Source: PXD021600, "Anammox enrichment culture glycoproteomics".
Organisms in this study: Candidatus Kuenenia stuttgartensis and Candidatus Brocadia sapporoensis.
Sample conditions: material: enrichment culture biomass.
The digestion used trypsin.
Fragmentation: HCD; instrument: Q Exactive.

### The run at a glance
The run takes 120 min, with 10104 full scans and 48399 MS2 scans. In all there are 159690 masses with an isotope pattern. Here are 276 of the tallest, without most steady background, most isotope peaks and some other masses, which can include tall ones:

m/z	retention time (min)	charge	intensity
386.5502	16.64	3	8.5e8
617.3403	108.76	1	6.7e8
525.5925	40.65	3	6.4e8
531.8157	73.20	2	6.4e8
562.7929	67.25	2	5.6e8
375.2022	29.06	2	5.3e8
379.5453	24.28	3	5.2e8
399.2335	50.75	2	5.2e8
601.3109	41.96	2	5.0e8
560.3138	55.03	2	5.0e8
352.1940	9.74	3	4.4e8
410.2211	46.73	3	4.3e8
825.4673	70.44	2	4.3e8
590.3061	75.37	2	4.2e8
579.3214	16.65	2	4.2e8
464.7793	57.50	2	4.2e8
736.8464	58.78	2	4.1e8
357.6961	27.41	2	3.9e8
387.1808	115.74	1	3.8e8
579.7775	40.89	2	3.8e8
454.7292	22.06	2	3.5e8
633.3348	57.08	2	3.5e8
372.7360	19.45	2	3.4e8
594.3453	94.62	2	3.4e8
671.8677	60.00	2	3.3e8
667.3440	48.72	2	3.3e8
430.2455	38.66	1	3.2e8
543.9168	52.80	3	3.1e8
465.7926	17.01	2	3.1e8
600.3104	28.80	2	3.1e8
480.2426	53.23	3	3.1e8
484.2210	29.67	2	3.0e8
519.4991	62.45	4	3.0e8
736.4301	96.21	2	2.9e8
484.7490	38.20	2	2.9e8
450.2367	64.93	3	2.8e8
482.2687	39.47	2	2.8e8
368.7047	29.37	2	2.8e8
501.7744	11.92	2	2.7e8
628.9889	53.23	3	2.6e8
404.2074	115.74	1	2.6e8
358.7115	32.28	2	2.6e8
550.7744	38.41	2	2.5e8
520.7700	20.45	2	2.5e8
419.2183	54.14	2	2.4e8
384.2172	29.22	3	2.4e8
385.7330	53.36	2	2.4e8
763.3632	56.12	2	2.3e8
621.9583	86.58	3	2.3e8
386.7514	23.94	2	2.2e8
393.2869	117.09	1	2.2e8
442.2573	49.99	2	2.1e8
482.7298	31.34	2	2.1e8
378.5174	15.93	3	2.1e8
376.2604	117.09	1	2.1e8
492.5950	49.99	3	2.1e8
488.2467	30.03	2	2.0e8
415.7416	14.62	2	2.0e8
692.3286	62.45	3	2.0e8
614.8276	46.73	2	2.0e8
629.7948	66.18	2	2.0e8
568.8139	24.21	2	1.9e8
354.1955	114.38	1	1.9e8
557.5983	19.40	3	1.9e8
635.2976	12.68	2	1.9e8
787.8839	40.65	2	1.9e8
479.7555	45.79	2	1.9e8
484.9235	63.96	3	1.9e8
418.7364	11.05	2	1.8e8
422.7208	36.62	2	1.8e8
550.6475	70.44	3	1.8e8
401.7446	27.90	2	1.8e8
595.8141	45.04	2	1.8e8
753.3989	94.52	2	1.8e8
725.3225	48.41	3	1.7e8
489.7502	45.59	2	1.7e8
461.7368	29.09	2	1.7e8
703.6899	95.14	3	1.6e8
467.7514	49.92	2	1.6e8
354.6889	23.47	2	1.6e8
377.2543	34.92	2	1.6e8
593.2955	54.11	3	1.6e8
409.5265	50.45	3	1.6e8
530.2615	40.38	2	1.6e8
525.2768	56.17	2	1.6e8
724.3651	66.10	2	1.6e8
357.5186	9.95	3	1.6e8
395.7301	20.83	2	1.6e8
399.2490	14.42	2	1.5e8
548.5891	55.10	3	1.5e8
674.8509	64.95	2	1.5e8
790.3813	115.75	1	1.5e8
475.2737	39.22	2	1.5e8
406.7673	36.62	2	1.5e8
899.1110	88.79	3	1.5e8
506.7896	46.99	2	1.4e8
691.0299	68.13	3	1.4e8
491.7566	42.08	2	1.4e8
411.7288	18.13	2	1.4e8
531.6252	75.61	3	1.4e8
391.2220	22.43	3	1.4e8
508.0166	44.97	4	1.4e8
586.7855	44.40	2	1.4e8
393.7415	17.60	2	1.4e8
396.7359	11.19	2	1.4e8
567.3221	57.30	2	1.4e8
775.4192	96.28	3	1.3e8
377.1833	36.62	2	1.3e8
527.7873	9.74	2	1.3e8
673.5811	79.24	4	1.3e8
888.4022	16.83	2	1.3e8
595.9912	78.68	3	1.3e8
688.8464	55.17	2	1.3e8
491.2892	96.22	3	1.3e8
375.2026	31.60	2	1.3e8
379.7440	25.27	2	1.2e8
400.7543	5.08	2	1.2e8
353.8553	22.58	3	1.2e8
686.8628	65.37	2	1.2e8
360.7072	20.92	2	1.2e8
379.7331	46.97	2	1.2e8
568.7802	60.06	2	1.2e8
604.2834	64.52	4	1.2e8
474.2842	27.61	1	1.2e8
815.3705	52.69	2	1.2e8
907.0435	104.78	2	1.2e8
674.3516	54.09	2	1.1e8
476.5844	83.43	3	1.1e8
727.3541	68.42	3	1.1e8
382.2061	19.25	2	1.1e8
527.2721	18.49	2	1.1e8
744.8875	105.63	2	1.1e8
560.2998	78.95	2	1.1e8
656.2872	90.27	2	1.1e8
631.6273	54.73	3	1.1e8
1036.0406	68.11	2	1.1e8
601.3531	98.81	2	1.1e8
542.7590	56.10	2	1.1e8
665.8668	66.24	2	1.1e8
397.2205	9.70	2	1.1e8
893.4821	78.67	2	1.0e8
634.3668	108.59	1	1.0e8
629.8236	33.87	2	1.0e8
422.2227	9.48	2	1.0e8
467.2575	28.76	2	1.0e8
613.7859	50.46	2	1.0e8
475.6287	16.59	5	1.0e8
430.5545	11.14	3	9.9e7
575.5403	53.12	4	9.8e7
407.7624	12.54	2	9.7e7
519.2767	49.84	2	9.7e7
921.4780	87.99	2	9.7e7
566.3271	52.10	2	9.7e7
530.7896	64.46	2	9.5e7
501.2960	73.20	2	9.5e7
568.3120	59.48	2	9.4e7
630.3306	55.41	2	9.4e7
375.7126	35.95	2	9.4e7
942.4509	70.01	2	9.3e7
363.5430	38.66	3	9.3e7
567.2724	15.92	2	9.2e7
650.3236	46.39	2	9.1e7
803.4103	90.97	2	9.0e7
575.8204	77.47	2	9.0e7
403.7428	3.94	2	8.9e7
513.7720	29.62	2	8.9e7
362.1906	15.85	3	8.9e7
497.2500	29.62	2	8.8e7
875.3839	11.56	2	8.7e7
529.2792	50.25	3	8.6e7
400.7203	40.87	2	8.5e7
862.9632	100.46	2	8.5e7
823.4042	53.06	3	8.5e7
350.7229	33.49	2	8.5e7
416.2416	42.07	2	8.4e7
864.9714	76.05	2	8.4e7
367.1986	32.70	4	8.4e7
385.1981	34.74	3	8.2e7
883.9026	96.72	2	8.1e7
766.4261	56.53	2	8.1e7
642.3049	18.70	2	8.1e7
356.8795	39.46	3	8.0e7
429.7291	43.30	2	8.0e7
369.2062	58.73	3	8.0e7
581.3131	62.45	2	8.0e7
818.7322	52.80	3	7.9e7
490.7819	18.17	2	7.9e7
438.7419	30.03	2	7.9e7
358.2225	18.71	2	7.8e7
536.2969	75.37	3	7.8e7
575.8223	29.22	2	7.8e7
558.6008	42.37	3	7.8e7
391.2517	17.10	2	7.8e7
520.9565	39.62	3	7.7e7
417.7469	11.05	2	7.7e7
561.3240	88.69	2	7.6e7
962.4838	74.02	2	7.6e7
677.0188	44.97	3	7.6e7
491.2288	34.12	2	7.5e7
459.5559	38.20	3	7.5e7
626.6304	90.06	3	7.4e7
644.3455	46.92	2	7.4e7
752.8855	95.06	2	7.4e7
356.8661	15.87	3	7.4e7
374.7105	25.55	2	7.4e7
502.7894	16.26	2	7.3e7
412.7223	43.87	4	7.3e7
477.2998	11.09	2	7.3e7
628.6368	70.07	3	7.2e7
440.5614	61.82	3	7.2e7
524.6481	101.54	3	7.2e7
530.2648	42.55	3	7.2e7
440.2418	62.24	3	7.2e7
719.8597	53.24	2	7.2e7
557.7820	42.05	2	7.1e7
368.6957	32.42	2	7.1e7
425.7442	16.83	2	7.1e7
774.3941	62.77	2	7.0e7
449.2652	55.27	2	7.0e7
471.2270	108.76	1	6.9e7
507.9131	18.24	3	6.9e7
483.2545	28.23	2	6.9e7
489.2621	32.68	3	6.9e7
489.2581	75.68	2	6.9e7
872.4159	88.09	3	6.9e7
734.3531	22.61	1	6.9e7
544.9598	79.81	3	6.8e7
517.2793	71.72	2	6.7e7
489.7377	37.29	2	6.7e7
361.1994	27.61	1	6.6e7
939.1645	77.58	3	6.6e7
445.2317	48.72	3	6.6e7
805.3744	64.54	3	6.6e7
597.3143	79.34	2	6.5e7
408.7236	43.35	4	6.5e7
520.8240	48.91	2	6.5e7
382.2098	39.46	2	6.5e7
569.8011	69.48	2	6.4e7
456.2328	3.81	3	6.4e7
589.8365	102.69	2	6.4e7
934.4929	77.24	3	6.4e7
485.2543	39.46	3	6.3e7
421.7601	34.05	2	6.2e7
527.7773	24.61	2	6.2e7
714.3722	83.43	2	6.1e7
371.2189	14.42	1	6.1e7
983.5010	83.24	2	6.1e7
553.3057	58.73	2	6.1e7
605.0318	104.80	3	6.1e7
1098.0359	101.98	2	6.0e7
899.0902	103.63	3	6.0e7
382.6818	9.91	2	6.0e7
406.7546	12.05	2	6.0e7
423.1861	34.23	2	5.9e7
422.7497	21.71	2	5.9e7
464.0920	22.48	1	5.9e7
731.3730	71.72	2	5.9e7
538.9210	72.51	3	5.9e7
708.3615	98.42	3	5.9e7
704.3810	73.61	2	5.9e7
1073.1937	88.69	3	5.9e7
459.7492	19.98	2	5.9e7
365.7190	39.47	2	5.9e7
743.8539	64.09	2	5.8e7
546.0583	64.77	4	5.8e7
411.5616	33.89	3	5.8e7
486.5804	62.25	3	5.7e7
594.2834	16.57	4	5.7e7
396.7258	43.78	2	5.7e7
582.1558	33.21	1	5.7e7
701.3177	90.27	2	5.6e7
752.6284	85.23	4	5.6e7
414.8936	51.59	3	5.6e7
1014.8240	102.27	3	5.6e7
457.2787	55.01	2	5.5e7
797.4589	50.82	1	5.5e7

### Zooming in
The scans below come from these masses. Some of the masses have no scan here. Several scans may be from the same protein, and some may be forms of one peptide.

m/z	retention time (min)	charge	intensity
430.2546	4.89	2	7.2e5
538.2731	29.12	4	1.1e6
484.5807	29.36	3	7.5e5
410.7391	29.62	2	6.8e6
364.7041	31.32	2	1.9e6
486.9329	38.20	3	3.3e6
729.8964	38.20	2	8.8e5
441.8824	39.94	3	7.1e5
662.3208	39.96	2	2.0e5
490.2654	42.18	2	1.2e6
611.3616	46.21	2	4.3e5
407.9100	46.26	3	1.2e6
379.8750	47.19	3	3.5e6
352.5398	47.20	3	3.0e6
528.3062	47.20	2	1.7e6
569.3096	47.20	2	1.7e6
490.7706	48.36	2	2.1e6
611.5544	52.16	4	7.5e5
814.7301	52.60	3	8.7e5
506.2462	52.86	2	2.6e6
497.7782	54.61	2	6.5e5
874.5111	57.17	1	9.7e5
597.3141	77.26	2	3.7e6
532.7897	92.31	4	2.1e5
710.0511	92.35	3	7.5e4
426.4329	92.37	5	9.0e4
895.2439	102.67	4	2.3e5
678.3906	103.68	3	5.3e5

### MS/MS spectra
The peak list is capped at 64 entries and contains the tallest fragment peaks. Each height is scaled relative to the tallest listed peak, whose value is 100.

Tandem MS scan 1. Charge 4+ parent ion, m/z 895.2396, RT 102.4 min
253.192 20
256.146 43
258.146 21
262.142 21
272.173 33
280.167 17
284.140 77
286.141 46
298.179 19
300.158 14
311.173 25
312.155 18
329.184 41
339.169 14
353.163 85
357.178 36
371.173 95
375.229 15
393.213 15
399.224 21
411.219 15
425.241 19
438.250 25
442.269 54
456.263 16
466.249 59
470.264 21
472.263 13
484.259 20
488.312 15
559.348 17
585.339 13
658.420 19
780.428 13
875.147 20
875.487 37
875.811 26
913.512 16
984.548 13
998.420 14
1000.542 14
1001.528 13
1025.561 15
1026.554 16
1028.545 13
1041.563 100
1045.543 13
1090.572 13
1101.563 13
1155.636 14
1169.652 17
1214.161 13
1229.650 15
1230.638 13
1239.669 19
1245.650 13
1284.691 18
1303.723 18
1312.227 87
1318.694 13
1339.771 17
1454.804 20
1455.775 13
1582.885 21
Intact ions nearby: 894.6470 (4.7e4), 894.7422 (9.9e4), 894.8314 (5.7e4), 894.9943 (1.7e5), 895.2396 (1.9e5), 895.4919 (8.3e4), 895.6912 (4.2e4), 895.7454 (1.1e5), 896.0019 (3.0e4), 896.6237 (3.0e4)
Assigned peaks: 262.142 y2, 375.229 y3, 488.312 y4, 559.348 y5, 658.420 y6, 1041.563 y10, 1169.652 y11, 585.339 y11++, 1339.771 y13, 984.548 y18++, 1214.161 y23++, 1312.227 y25++, 875.147 y25+++, 300.158 b3, 357.178 b4, 470.264 b5, 1303.723 y25-NH3++, 339.169 b4-H2O, 329.184 a4, 442.269 a5, 280.167 internal SIP-H2O, 286.141 internal N(+0.98)GL, 298.179 internal SIP, 353.163 internal PWS-H2O, 371.173 internal PWS, 399.224 internal DVAL, 484.259 internal LPWS, 875.487 y25+++ iso1
Rank 1: LAN(+0.98)GLPWSIPVTLSASKEEIEGLKPGNDVALIDK via the M+2 peak (90%)

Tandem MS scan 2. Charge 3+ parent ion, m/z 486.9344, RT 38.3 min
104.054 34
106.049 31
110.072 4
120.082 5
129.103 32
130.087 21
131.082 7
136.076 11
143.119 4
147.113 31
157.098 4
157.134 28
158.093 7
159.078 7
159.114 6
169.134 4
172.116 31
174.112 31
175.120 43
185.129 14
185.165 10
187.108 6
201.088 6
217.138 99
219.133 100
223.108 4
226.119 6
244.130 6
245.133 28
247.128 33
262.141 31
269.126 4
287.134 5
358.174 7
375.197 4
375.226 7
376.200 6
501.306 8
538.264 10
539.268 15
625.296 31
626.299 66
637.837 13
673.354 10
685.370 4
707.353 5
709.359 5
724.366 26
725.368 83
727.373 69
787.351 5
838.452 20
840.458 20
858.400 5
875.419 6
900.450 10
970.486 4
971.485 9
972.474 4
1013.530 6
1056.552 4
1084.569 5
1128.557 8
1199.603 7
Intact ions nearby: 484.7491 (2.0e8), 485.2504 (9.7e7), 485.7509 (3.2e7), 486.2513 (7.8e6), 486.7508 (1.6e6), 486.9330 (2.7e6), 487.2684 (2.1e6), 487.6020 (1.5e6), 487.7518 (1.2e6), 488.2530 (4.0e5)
Assigned peaks: 147.113 y1, 262.141 y2, 375.226 y3, 637.837 y11++, 673.354 y12++, 185.129 b2, 971.485 b9, 1084.569 b10, 129.103 y1-H2O, 130.087 y1-NH3, 244.130 y2-H2O, 725.368 b7-H2O, 157.134 a2
Rank 1: IASAEDREVLLDK (99%)

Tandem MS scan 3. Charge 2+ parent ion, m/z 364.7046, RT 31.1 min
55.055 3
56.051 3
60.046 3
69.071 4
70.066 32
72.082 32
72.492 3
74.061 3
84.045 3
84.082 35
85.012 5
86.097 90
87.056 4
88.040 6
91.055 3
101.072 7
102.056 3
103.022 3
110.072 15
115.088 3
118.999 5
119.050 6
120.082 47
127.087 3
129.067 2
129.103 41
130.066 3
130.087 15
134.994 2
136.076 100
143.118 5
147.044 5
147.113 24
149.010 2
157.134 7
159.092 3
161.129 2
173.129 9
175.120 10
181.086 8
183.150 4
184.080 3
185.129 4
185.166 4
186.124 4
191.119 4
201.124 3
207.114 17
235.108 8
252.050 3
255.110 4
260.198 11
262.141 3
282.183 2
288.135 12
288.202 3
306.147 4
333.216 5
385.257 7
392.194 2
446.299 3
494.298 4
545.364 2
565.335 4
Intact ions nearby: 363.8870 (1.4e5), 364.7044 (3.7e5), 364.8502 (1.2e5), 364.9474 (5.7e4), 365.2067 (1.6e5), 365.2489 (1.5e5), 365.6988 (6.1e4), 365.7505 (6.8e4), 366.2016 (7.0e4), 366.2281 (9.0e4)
Assigned peaks: no ion series assigned
Rank 1: none found

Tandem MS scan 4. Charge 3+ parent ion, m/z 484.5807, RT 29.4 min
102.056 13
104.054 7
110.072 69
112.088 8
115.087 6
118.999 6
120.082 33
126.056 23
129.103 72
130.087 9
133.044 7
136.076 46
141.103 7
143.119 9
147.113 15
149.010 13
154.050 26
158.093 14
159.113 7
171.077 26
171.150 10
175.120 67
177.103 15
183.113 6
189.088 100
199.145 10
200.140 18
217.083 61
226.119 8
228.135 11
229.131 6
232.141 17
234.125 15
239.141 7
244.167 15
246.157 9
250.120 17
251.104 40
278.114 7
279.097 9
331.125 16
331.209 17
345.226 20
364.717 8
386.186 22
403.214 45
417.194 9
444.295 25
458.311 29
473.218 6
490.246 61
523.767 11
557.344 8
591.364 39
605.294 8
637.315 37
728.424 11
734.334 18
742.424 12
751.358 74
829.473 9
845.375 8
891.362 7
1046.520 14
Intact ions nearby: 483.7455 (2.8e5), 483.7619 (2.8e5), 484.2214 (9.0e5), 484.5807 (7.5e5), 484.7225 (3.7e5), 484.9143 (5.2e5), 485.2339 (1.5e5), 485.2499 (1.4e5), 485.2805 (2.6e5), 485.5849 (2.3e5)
Assigned peaks: 175.120 y1, 232.141 y2, 331.209 y3, 444.295 y4, 591.364 y5, 728.424 y6, 364.717 y6++, 829.473 y7, 1046.520 y9, 523.767 y9++, 605.294 y10++, 158.093 y1-NH3, 226.119 b2-NH3, 386.186 internal THF, 110.072 imm(H), 112.088 imm(R-NH3), 120.082 imm(F), 133.044 imm(C(cam)), 136.076 imm(Y)
Rank 1: KNYGC(+57.02)THFIVGR (99%)
Probably mixed in: SENFSPMR/2 at m/z 484.22, with 217.083 b2, 331.125 b3, 403.214 y3, 490.246 y4, 637.315 y5, 751.358 y6

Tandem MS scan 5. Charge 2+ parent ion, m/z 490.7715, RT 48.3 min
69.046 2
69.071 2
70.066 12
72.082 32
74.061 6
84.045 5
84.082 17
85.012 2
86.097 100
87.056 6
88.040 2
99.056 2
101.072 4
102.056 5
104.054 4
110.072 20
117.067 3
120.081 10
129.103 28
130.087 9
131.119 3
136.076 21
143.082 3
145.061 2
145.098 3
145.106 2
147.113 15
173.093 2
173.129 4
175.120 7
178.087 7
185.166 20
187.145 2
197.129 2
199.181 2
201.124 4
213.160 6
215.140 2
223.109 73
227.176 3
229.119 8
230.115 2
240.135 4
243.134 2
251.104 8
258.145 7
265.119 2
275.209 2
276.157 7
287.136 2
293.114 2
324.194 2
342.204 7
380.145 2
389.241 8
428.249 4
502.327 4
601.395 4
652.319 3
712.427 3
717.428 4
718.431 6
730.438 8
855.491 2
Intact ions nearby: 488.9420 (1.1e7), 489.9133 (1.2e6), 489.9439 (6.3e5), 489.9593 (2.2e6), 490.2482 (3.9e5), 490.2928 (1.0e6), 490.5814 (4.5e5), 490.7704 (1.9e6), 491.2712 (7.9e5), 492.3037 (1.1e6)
Assigned peaks: 147.113 y1, 276.157 y2, 389.241 y3, 502.327 y4, 601.395 y5, 730.438 y6, 251.104 b2, 380.145 b3, 129.103 y1-H2O, 130.087 y1-NH3, 258.145 y2-H2O, 712.427 y6-H2O, 223.109 a2, 185.166 internal VL-CO, 199.181 internal LL-CO, 201.124 internal EV-CO, 213.160 internal VL, 215.140 internal LE-CO, 227.176 internal LL, 229.119 internal EV, 243.134 internal LE, 265.119 internal YE-CO, 293.114 internal YE, 324.194 internal EVL-H2O, 342.204 internal EVL, 72.082 imm(V), 84.045 imm(E-H2O), 84.082 imm(K-NH3), 86.097 imm(L/I), 102.056 imm(E), 136.076 imm(Y)
Rank 1: SYEVLLEK (99%)

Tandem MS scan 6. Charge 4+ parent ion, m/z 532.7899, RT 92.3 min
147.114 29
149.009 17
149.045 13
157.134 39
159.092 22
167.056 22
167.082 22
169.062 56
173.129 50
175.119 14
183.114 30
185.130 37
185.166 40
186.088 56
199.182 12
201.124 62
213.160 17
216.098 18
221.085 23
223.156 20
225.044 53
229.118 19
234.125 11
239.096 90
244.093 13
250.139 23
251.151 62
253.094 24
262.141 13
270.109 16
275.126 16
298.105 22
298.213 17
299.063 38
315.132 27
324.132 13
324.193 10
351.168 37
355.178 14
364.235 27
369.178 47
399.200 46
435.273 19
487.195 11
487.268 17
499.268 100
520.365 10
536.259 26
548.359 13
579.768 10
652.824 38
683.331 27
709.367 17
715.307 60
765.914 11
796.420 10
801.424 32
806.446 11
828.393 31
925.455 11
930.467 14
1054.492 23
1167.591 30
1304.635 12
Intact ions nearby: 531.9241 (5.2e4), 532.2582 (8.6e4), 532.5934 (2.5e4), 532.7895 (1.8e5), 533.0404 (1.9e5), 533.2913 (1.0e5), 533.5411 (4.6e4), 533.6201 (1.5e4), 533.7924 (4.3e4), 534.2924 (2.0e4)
Assigned peaks: 147.114 y1, 262.141 y2, 399.200 y3, 536.259 y4, 683.331 y5, 796.420 y6, 925.455 y7, 1054.492 y8, 1167.591 y9, 1304.635 y10, 652.824 y10++, 709.367 y11++, 765.914 y12++, 801.424 y13++, 186.088 b2, 315.132 b3, 169.062 b2-NH3, 298.105 b3-NH3, 298.213 internal IAI, 364.235 internal ILH, 435.273 internal AILH
Rank 1: ANEVIAILHLEEIFHHDK (99%)

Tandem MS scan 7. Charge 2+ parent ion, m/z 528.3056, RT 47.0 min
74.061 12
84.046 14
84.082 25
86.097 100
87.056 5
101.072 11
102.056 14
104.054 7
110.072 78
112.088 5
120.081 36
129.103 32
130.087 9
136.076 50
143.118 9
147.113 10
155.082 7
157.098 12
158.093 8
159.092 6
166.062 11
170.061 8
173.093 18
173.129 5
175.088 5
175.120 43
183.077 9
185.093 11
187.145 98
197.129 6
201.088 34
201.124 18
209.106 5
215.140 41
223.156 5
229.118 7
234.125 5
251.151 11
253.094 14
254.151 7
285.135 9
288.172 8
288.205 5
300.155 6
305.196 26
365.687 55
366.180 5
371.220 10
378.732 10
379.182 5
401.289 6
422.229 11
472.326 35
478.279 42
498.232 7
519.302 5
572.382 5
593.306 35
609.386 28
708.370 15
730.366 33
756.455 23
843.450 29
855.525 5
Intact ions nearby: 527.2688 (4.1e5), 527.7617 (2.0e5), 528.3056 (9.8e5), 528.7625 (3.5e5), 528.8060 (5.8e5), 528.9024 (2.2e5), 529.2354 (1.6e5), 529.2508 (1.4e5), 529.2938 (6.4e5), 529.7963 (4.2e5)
Assigned peaks: 175.120 y1, 288.205 y2, 401.289 y3, 472.326 y4, 609.386 y5, 305.196 y5++, 756.455 y6, 378.732 y6++, 855.525 y7, 201.088 b2, 300.155 b3, 158.093 y1-NH3, 183.077 b2-H2O, 102.056 a1, 173.093 a2, 519.302 prec-H2O++, 84.046 imm(E-H2O), 86.097 imm(L/I), 110.072 imm(H), 112.088 imm(R-NH3), 120.081 imm(F)
Rank 1: EAVFHALLR (99%)

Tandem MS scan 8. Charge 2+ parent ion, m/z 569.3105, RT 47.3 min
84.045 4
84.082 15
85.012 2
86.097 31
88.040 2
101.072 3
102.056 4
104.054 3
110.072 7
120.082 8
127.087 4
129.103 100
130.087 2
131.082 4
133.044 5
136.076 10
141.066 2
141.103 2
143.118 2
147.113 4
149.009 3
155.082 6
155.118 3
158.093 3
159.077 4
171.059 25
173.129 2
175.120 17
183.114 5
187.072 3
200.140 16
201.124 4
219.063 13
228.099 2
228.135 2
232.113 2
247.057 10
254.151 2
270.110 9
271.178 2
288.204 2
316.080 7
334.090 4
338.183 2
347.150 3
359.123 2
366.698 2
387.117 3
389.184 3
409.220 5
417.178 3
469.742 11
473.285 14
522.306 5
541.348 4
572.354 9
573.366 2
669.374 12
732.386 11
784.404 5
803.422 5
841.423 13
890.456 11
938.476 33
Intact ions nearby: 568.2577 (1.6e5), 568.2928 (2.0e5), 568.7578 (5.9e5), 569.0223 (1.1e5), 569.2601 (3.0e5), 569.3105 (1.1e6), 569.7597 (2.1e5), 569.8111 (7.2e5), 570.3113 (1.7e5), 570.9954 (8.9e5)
Assigned peaks: 175.120 y1, 338.183 y2, 409.220 y3, 522.306 y4, 669.374 y5, 784.404 y6, 841.423 y7, 938.476 y8, 469.742 y8++, 200.140 b2, 158.093 y1-NH3, 183.114 b2-NH3, 270.110 internal PGD, 417.178 internal PGDF, 84.082 imm(K-NH3), 86.097 imm(L/I), 88.040 imm(D), 120.082 imm(F), 136.076 imm(Y)
Rank 1: AKPGDFLAYR (99%)

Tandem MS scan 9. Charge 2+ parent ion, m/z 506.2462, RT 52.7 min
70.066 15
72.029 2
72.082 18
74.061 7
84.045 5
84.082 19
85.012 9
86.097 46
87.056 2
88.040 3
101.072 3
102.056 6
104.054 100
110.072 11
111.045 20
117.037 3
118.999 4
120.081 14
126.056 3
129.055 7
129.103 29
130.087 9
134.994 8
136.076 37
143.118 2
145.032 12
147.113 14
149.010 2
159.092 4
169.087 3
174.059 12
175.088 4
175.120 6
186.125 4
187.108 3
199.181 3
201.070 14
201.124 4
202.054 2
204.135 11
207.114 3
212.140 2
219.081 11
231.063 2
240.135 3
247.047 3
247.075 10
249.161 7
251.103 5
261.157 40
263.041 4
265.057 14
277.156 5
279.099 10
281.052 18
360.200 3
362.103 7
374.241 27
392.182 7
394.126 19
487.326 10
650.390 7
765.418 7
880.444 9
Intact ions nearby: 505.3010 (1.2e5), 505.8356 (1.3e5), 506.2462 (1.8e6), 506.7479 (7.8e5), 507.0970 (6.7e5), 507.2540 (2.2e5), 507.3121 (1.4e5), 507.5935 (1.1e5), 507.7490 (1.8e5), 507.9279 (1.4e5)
Assigned peaks: 147.113 y1, 204.135 y2, 261.157 y3, 374.241 y4, 487.326 y5, 650.390 y6, 765.418 y7, 880.444 y8, 247.075 b2, 362.103 b3, 129.103 y1-H2O, 130.087 y1-NH3, 186.125 y2-H2O, 187.108 y2-NH3, 219.081 a2, 231.063 internal DD, 249.161 internal YL-CO, 251.103 internal DY-CO, 277.156 internal YL, 279.099 internal DY, 392.182 internal DYL, 394.126 internal DDY, 84.082 imm(K-NH3), 86.097 imm(L/I), 88.040 imm(D), 104.054 imm(M), 136.076 imm(Y)
Rank 1: MDDYLLGGK (99%)

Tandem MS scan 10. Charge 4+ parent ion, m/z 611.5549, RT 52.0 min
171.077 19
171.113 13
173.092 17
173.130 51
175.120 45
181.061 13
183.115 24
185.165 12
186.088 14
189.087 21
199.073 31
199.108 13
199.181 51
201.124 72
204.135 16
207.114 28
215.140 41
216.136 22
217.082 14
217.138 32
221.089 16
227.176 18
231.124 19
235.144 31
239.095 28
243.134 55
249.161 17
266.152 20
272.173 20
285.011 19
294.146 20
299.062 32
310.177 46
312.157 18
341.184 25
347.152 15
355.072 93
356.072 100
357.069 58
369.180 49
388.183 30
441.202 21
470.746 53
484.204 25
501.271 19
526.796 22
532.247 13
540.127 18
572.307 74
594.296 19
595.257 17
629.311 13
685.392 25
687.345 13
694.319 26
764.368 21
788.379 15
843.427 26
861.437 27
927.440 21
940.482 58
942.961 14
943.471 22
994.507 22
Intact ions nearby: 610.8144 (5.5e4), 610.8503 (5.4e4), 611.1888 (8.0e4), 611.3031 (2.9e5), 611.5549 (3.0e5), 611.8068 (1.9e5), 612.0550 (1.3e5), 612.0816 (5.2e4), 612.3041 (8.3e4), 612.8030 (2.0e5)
Assigned peaks: 310.177 y2, 572.307 y4, 687.345 y5, 843.427 y7, 940.482 y8, 470.746 y8++, 861.437 y15++, 942.961 y16++, 217.082 b2, 199.073 b2-H2O, 312.157 b3-H2O, 441.202 b4-H2O, 927.440 b17-NH3++, 189.087 a2, 369.180 internal PGVD
Rank 1: ESLEVYGTDDKKHPGVDYVYK via the M+1 peak (90%)

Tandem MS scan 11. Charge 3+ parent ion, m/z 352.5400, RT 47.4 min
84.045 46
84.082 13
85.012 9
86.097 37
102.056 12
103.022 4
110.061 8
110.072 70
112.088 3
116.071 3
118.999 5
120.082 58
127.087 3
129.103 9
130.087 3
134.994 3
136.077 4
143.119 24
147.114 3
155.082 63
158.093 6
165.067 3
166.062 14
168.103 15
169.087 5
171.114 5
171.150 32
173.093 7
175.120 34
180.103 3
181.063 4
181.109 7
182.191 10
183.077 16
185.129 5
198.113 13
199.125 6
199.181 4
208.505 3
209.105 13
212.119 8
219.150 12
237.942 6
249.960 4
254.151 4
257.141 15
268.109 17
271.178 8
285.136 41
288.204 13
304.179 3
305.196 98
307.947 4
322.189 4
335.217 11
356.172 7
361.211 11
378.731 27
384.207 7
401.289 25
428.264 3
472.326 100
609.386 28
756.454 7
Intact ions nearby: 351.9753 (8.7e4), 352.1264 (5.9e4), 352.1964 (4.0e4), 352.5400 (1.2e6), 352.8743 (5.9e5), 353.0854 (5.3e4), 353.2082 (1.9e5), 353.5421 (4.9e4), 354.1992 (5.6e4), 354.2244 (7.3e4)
The same neutral mass as scan 7, at another charge and at about the same time. Shared peaks include scan 7's y1, y2, y3, y4, y5, y5++, y6 and y6++.
Assigned peaks: 175.120 y1, 288.204 y2, 401.289 y3, 472.326 y4, 609.386 y5, 305.196 y5++, 756.454 y6, 378.731 y6++, 428.264 y7++, 158.093 y1-NH3, 271.178 y2-NH3, 183.077 b2-H2O, 102.056 a1, 173.093 a2, 143.119 internal AV-CO, 171.114 internal AV, 181.109 internal HA-CO, 185.129 internal AL, 209.105 internal HA, 257.141 internal FH-CO, 285.136 internal FH, 322.189 internal HAL, 356.172 internal FHA, 384.207 internal VFH, 84.045 imm(E-H2O), 86.097 imm(L/I), 110.072 imm(H), 112.088 imm(R-NH3), 120.082 imm(F)
Rank 1: EAVFHALLR (99%)

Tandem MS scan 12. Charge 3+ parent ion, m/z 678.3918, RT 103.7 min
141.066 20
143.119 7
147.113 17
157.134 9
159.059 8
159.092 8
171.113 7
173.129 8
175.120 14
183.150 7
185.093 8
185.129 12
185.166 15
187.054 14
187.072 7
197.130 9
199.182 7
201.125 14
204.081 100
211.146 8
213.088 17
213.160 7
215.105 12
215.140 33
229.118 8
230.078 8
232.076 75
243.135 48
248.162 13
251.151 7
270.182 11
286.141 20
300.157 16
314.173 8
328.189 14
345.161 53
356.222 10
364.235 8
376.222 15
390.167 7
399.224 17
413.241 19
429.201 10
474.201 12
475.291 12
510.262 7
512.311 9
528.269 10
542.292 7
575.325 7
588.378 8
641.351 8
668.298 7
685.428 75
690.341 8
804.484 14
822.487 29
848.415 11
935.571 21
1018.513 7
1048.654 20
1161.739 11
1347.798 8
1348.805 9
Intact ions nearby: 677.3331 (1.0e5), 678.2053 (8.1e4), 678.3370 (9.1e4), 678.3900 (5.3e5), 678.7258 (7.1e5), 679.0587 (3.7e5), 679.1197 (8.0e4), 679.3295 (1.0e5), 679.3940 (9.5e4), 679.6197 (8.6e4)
Assigned peaks: 147.113 y1, 248.162 y2, 376.222 y4, 475.291 y5, 588.378 y6, 685.428 y7, 822.487 y8, 935.571 y9, 1048.654 y10, 1161.739 y11, 1347.798 y13, 232.076 b2, 345.161 b3, 474.201 b4, 804.484 y8-H2O, 204.081 a2, 157.134 internal AL-CO, 183.150 internal PL-CO, 185.129 internal AL, 185.166 internal IV-CO, 187.072 internal DA, 211.146 internal PL, 213.160 internal IV, 215.105 internal VD, 215.140 internal LE-CO, 243.135 internal LE, 251.151 internal LH, 270.182 internal LVG, 286.141 internal VDA, 300.157 internal DAI, 314.173 internal ALE, 328.189 internal IVD, 356.222 internal LEI, 364.235 internal LLH, 399.224 internal IVDA, 413.241 internal DAIL, 1348.805 y13 iso1
Rank 1: C(+57.02)ALEIVDAILLHPLVGATK (99%)

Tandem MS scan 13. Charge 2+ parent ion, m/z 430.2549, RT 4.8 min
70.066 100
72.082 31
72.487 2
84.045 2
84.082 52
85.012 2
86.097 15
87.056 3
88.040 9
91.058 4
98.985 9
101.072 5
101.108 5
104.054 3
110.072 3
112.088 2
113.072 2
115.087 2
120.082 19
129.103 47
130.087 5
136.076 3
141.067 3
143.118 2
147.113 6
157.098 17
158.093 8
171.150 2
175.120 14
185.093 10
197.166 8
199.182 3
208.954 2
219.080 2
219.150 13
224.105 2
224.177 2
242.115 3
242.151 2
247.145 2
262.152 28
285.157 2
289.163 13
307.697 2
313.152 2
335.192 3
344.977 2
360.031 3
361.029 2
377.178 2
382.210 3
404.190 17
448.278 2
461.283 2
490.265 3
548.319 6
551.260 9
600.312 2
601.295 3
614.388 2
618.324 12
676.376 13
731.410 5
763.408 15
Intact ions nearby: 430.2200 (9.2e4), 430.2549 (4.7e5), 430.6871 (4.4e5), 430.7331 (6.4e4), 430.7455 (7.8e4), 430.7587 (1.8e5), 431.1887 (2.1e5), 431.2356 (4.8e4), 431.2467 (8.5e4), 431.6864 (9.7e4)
Assigned peaks: 175.120 y1, 262.152 y2, 377.178 y3, 490.265 y4, 618.324 y5, 731.410 y6, 158.093 y1-NH3, 600.312 y5-H2O, 601.295 y5-NH3, 224.177 b2-H2O, 101.108 a1, 84.045 imm(Q-NH3), 84.082 imm(K-NH3), 86.097 imm(L/I), 88.040 imm(D), 101.072 imm(Q), 112.088 imm(R-NH3)
Rank 1: KIQLDSR (99%)

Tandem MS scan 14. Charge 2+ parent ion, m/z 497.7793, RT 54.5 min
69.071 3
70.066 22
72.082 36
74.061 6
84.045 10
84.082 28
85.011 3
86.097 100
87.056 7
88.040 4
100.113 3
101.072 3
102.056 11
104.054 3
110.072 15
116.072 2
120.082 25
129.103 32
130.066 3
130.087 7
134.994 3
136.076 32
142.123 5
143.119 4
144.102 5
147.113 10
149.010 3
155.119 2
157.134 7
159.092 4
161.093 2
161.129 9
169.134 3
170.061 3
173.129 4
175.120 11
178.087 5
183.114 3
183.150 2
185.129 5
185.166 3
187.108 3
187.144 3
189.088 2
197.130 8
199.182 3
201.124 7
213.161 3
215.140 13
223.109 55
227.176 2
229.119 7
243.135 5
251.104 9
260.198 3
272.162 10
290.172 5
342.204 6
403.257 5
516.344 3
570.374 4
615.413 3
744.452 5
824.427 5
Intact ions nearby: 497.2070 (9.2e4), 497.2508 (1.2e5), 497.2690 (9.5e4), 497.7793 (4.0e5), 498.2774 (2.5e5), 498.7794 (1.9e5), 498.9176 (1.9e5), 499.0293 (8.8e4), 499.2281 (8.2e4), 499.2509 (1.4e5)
Relative to scan 5, this peptide measures about 14.02 Da heavier. The peaks in common include scan 5's b2 and y1. Moved by the same mass: scan 5's y2 to 290.172, y3 to 403.257, y4 to 516.344, y5 to 615.413, y6 to 744.452.
Assigned peaks: 147.113 y1, 290.172 y2, 403.257 y3, 516.344 y4, 615.413 y5, 744.452 y6, 251.104 b2, 129.103 y1-H2O, 130.087 y1-NH3, 272.162 y2-H2O, 223.109 a2, 185.166 internal VL-CO, 199.182 internal LL-CO, 201.124 internal EV-CO, 213.161 internal VL, 227.176 internal LL, 229.119 internal EV, 342.204 internal EVL, 72.082 imm(V), 84.045 imm(E-H2O), 84.082 imm(K-NH3), 86.097 imm(L/I), 102.056 imm(E), 136.076 imm(Y)
Rank 1: SYEVLLE(+14.02)K (75%)

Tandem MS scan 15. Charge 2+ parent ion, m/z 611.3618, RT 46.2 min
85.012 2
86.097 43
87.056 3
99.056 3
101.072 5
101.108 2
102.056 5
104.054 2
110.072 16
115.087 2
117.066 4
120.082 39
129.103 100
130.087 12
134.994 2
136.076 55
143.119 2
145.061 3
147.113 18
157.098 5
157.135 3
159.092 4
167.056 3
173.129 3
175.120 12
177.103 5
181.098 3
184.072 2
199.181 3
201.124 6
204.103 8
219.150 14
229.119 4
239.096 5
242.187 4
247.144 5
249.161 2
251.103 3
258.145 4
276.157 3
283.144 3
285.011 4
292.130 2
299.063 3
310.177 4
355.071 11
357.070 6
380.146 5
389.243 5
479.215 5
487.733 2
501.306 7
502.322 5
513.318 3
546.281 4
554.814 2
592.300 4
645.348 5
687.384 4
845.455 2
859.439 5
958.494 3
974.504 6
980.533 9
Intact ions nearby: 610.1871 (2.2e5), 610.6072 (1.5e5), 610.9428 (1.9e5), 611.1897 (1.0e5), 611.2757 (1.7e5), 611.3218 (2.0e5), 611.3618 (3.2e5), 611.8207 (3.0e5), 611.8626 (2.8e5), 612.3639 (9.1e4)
Relative to scan 5, the neutral mass is about 241.18 Da heavier. Shared peaks include that scan's y1, y2, y3 and y4.
Assigned peaks: 147.113 y1, 276.157 y2, 389.243 y3, 502.322 y4, 980.533 y8, 554.814 y9++, 242.187 b2, 129.103 y1-H2O, 130.087 y1-NH3, 258.145 y2-H2O, 380.146 internal SYE, 479.215 internal SYEV, 86.097 imm(L/I), 101.108 imm(K), 102.056 imm(E), 136.076 imm(Y)
Rank 1: IKSYEVLLEK (99%)

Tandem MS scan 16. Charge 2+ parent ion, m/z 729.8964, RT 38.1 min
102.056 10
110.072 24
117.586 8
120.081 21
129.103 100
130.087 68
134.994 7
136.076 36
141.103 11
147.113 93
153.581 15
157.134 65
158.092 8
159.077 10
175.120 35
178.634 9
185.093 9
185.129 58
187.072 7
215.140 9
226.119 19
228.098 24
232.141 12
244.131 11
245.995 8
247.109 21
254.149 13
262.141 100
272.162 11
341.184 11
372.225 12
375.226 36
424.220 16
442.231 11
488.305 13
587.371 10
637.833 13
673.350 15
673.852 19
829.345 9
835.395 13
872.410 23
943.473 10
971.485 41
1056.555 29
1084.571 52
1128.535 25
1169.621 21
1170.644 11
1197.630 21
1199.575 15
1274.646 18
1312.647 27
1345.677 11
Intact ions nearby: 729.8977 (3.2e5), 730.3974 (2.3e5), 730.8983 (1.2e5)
Same neutral mass as scan 2, in a different charge state and at about the same time. Shared peaks include scan 2's b2, b9, b10, y1, y2, y3, y11++ and y12++.
Assigned peaks: 147.113 y1, 262.141 y2, 375.226 y3, 488.305 y4, 587.371 y5, 1274.646 y11, 637.833 y11++, 1345.677 y12, 673.350 y12++, 185.129 b2, 272.162 b3, 872.410 b8, 971.485 b9, 1084.571 b10, 1197.630 b11, 129.103 y1-H2O, 130.087 y1-NH3, 244.131 y2-H2O, 1169.621 y10-H2O, 254.149 b3-H2O, 157.134 a2, 159.077 internal AS, 102.056 imm(E), 673.852 y12++ iso1
Rank 1: IASAEDREVLLDK (98%)

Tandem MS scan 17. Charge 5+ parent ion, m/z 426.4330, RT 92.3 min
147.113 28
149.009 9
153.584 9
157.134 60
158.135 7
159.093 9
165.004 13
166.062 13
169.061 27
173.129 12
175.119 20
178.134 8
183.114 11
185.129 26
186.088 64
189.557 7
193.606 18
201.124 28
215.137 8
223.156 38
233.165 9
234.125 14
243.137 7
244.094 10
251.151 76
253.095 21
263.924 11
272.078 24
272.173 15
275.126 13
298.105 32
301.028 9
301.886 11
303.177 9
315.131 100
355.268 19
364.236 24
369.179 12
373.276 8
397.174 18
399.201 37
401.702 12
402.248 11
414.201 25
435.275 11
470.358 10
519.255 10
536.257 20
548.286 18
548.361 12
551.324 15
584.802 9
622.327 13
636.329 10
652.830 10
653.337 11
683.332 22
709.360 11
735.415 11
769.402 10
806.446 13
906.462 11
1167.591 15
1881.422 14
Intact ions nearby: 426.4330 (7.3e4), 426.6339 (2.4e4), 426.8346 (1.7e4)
The same neutral mass as scan 6, at another charge and at about the same time. Recurring here: scan 6's b3, y1, y3, y4, y5, y9, y10++ and y11++.
Assigned peaks: 147.113 y1, 399.201 y3, 536.257 y4, 683.332 y5, 1167.591 y9, 652.830 y10++, 709.360 y11++, 186.088 b2, 315.131 b3, 414.201 b4, 169.061 b2-NH3, 298.105 b3-NH3, 397.174 b4-NH3, 364.236 internal ILH, 435.275 internal AILH, 653.337 y10++ iso1
Rank 1: ANEVIAILHLEEIFHHDK (99%)

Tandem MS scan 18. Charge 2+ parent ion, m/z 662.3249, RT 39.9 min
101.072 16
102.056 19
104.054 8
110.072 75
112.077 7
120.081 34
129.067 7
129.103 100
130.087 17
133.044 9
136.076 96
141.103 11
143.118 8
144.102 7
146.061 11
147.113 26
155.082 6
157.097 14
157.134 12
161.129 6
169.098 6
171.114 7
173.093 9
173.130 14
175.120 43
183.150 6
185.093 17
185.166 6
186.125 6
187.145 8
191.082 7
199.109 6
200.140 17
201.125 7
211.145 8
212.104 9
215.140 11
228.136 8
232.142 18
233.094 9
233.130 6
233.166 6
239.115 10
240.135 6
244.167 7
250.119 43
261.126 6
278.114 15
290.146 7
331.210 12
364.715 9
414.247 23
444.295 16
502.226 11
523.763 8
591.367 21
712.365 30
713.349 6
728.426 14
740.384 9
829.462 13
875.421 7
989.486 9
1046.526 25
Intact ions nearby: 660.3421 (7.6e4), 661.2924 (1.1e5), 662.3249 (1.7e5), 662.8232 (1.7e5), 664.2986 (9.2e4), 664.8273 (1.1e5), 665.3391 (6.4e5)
Against scan 4, this peptide measures about 128.09 Da lighter. Shared peaks include that scan's y3, y4, y5, y6, y6++, y7, y9 and y9++.
Assigned peaks: 175.120 y1, 232.142 y2, 331.210 y3, 444.295 y4, 591.367 y5, 728.426 y6, 364.715 y6++, 829.462 y7, 1046.526 y9, 523.763 y9++, 278.114 b2, 250.119 a2, 129.103 internal VG-CO, 157.097 internal VG, 239.115 internal TH, 110.072 imm(H), 120.081 imm(F), 133.044 imm(C(cam)), 136.076 imm(Y)
Rank 1: NYGC(+57.02)THFIVGR (90%)

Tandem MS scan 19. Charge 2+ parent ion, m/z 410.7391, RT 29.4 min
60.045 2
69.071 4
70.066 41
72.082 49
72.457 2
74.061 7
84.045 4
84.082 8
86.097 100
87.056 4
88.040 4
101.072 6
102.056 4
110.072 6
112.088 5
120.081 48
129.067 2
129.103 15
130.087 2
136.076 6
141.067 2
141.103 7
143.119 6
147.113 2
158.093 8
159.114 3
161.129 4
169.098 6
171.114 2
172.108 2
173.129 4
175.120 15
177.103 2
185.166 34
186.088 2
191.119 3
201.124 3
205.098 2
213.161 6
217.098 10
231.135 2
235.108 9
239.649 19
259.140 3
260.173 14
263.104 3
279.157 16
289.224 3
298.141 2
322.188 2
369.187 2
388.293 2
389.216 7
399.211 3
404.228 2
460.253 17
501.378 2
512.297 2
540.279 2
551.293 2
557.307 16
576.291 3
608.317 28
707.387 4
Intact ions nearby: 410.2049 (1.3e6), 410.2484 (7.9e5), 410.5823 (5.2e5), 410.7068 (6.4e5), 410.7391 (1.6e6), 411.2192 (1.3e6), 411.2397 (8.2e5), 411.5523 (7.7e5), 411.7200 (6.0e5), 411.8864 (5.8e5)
Assigned peaks: 175.120 y1, 404.228 y3, 551.293 y4, 608.317 y5, 707.387 y6, 213.161 b2, 158.093 y1-NH3, 259.140 y2-NH3, 185.166 a2, 177.103 internal GF-CO, 205.098 internal GF, 72.082 imm(V), 74.061 imm(T), 84.045 imm(Q-NH3), 86.097 imm(L/I), 101.072 imm(Q), 112.088 imm(R-NH3), 120.081 imm(F)
Rank 1: IVGFQTR (99%)

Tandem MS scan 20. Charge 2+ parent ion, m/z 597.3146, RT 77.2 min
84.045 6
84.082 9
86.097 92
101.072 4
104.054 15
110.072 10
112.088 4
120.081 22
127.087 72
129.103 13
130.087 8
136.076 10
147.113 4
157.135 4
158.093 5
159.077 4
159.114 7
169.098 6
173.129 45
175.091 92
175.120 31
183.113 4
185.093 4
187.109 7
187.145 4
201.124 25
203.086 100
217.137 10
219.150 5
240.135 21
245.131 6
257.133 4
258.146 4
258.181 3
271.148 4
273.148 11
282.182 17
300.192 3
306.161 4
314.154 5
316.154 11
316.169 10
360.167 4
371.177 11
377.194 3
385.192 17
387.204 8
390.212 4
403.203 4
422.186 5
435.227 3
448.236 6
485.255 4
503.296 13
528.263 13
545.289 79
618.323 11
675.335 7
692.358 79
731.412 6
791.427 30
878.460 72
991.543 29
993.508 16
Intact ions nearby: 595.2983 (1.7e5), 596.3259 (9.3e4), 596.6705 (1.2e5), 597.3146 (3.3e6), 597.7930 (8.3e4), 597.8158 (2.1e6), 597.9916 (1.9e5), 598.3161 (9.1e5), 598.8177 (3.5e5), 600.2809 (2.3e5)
Assigned peaks: 175.120 y1, 306.161 y2, 377.194 y3, 448.236 y4, 545.289 y5, 273.148 y5++, 692.358 y6, 791.427 y7, 878.460 y8, 991.543 y9, 203.086 b2, 316.169 b3, 403.203 b4, 158.093 y1-NH3, 528.263 y5-NH3, 675.335 y6-NH3, 385.192 b4-H2O, 175.091 a2, 159.114 internal SV-CO, 169.098 internal PA, 173.129 internal LS-CO, 183.113 internal LS-H2O, 187.109 internal SV, 201.124 internal LS, 217.137 internal ML-CO, 240.135 internal PAA, 245.131 internal ML, 282.182 internal LSV-H2O, 300.192 internal LSV, 371.177 internal PAAM, 387.204 internal FPAA, 86.097 imm(L/I), 104.054 imm(M), 112.088 imm(R-NH3), 120.081 imm(F)
Rank 1: AMLSVFPAAMR (99%)

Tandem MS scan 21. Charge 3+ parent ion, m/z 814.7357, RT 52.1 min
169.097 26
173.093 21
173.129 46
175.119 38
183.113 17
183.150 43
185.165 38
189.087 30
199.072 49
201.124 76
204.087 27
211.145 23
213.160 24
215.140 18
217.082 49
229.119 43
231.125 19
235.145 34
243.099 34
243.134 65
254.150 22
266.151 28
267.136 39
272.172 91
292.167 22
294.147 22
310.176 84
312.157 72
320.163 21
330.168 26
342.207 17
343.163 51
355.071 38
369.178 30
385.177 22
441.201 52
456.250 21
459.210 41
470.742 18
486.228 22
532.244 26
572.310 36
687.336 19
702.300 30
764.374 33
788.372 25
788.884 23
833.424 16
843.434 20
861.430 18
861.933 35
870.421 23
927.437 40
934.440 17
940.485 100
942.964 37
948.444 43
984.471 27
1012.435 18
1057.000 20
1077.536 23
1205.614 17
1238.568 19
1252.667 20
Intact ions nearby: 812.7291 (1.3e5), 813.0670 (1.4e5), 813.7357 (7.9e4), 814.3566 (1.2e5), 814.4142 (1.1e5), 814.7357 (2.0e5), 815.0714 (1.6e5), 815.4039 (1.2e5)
Assigned peaks: 310.176 y2, 572.310 y4, 687.336 y5, 843.434 y7, 940.485 y8, 470.742 y8++, 1077.536 y9, 861.430 y15++, 942.964 y16++, 217.082 b2, 330.168 b3, 459.210 b4, 292.167 y2-H2O, 934.440 y16-NH3++, 199.072 b2-H2O, 312.157 b3-H2O, 441.201 b4-H2O, 927.437 b17-NH3++, 189.087 a2, 254.150 internal PGV, 320.163 internal VYG, 369.178 internal PGVD, 532.244 internal PGVDY, 861.933 y15++ iso1
Rank 1: ESLEVYGTDDKKHPGVDYVYK (99%)

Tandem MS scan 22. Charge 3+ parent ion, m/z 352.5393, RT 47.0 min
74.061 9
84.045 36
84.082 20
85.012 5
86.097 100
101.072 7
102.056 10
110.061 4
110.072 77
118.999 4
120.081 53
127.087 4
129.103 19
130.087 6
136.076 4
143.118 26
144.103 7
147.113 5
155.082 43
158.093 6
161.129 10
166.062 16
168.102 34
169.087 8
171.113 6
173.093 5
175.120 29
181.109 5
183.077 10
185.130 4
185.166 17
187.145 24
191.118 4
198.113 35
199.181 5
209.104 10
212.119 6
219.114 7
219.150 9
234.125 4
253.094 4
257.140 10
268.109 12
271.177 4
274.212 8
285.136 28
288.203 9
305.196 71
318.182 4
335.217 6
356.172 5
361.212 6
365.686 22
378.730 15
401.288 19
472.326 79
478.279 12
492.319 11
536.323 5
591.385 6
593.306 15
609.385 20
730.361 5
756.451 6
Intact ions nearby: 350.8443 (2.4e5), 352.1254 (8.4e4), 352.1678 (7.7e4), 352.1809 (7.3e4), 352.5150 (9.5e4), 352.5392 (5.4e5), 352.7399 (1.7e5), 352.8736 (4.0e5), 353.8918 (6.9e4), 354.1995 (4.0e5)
The same neutral mass as scan 7, in a different charge state and at about the same time. Recurring here: that scan's y1, y2, y3, y4, y5, y5++, y6 and y6++.
Assigned peaks: 175.120 y1, 288.203 y2, 401.288 y3, 472.326 y4, 609.385 y5, 305.196 y5++, 756.451 y6, 378.730 y6++, 158.093 y1-NH3, 271.177 y2-NH3, 183.077 b2-H2O, 102.056 a1, 173.093 a2, 143.118 internal AV-CO, 171.113 internal AV, 181.109 internal HA-CO, 185.130 internal AL, 209.104 internal HA, 257.140 internal FH-CO, 285.136 internal FH, 318.182 internal AVF, 356.172 internal FHA, 84.045 imm(E-H2O), 86.097 imm(L/I), 110.072 imm(H), 120.081 imm(F)
Rank 1: EAVFHALLR (99%)

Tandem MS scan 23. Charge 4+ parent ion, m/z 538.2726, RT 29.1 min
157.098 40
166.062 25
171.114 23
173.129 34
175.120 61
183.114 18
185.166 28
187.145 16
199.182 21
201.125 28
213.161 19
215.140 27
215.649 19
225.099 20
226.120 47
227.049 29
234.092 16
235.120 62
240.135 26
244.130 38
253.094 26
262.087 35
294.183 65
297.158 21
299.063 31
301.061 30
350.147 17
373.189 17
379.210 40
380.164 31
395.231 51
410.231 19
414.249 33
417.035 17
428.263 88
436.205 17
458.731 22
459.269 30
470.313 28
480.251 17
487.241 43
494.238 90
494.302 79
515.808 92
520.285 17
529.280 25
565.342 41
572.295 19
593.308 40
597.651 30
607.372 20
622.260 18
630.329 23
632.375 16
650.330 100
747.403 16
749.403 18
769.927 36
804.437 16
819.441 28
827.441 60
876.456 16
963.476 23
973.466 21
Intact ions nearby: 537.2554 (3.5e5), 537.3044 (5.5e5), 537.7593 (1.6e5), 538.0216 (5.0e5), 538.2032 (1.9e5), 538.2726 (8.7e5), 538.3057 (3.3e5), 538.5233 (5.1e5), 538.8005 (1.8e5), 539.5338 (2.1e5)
Assigned peaks: 175.120 y1, 215.649 y3++, 804.437 y7, 459.269 y8++, 515.808 y9++, 565.342 y10++, 769.927 y14++, 827.441 y15++, 597.651 y16+++, 262.087 b2, 234.092 a2, 350.147 internal PHD, 622.260 internal PHDSAN
Rank 1: TC(+57.02)PHDSANHVILSGTEVRR via the M+1 peak (99%)

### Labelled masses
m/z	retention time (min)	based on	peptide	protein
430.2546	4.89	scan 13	KIQLDSR	sat
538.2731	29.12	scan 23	TC(+57.02)PHDSANHVILSGTEVRR via the M+1 peak	sat
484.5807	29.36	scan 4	KNYGC(+57.02)THFIVGR	sat
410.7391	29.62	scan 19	IVGFQTR	sat
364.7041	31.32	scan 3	unassigned	-
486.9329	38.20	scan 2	IASAEDREVLLDK	sat
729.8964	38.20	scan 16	IASAEDREVLLDK	sat
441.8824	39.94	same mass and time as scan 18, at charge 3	NYGC(+57.02)THFIVGR	sat
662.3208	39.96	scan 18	NYGC(+57.02)THFIVGR	sat
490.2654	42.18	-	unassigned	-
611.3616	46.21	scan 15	IKSYEVLLEK	sat
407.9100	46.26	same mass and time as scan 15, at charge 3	IKSYEVLLEK	sat
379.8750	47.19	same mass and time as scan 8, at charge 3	AKPGDFLAYR	sat
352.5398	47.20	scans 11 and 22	EAVFHALLR	sat
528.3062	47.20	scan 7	EAVFHALLR	sat
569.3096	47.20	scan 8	AKPGDFLAYR	sat
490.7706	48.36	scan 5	SYEVLLEK	sat
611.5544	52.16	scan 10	ESLEVYGTDDKKHPGVDYVYK via the M+1 peak	sat
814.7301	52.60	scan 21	ESLEVYGTDDKKHPGVDYVYK	sat
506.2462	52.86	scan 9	MDDYLLGGK	sat
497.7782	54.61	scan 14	SYEVLLE(+14.02)K (uncertain)	sat, if the peptide is right
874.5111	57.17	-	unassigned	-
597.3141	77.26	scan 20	AMLSVFPAAMR	sat
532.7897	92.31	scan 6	ANEVIAILHLEEIFHHDK	sat
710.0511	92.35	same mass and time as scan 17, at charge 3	ANEVIAILHLEEIFHHDK	sat
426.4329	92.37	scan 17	ANEVIAILHLEEIFHHDK	sat
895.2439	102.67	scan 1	LAN(+0.98)GLPWSIPVTLSASKEEIEGLKPGNDVALIDK via the M+2 peak	sat
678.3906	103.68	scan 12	C(+57.02)ALEIVDAILLHPLVGATK	sat

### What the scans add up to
- Scans 1, 2, 4, 5, 6, 7, 8, 9, 10, 11, 12, 13, 15, 16, 17, 18, 19, 20, 21, 22 and 23: 16 peptides of Sulfate adenylyltransferase (sat, Q1Q354, Kuenenia stuttgartiensis). These scans cover residues 16-28, 36-42, 76-127, 130-159, 166-175, 193-199, 212-230, 240-249, 256-266, 272-292 and 342-360 of its 389 residues. Scan 14 may belong here too.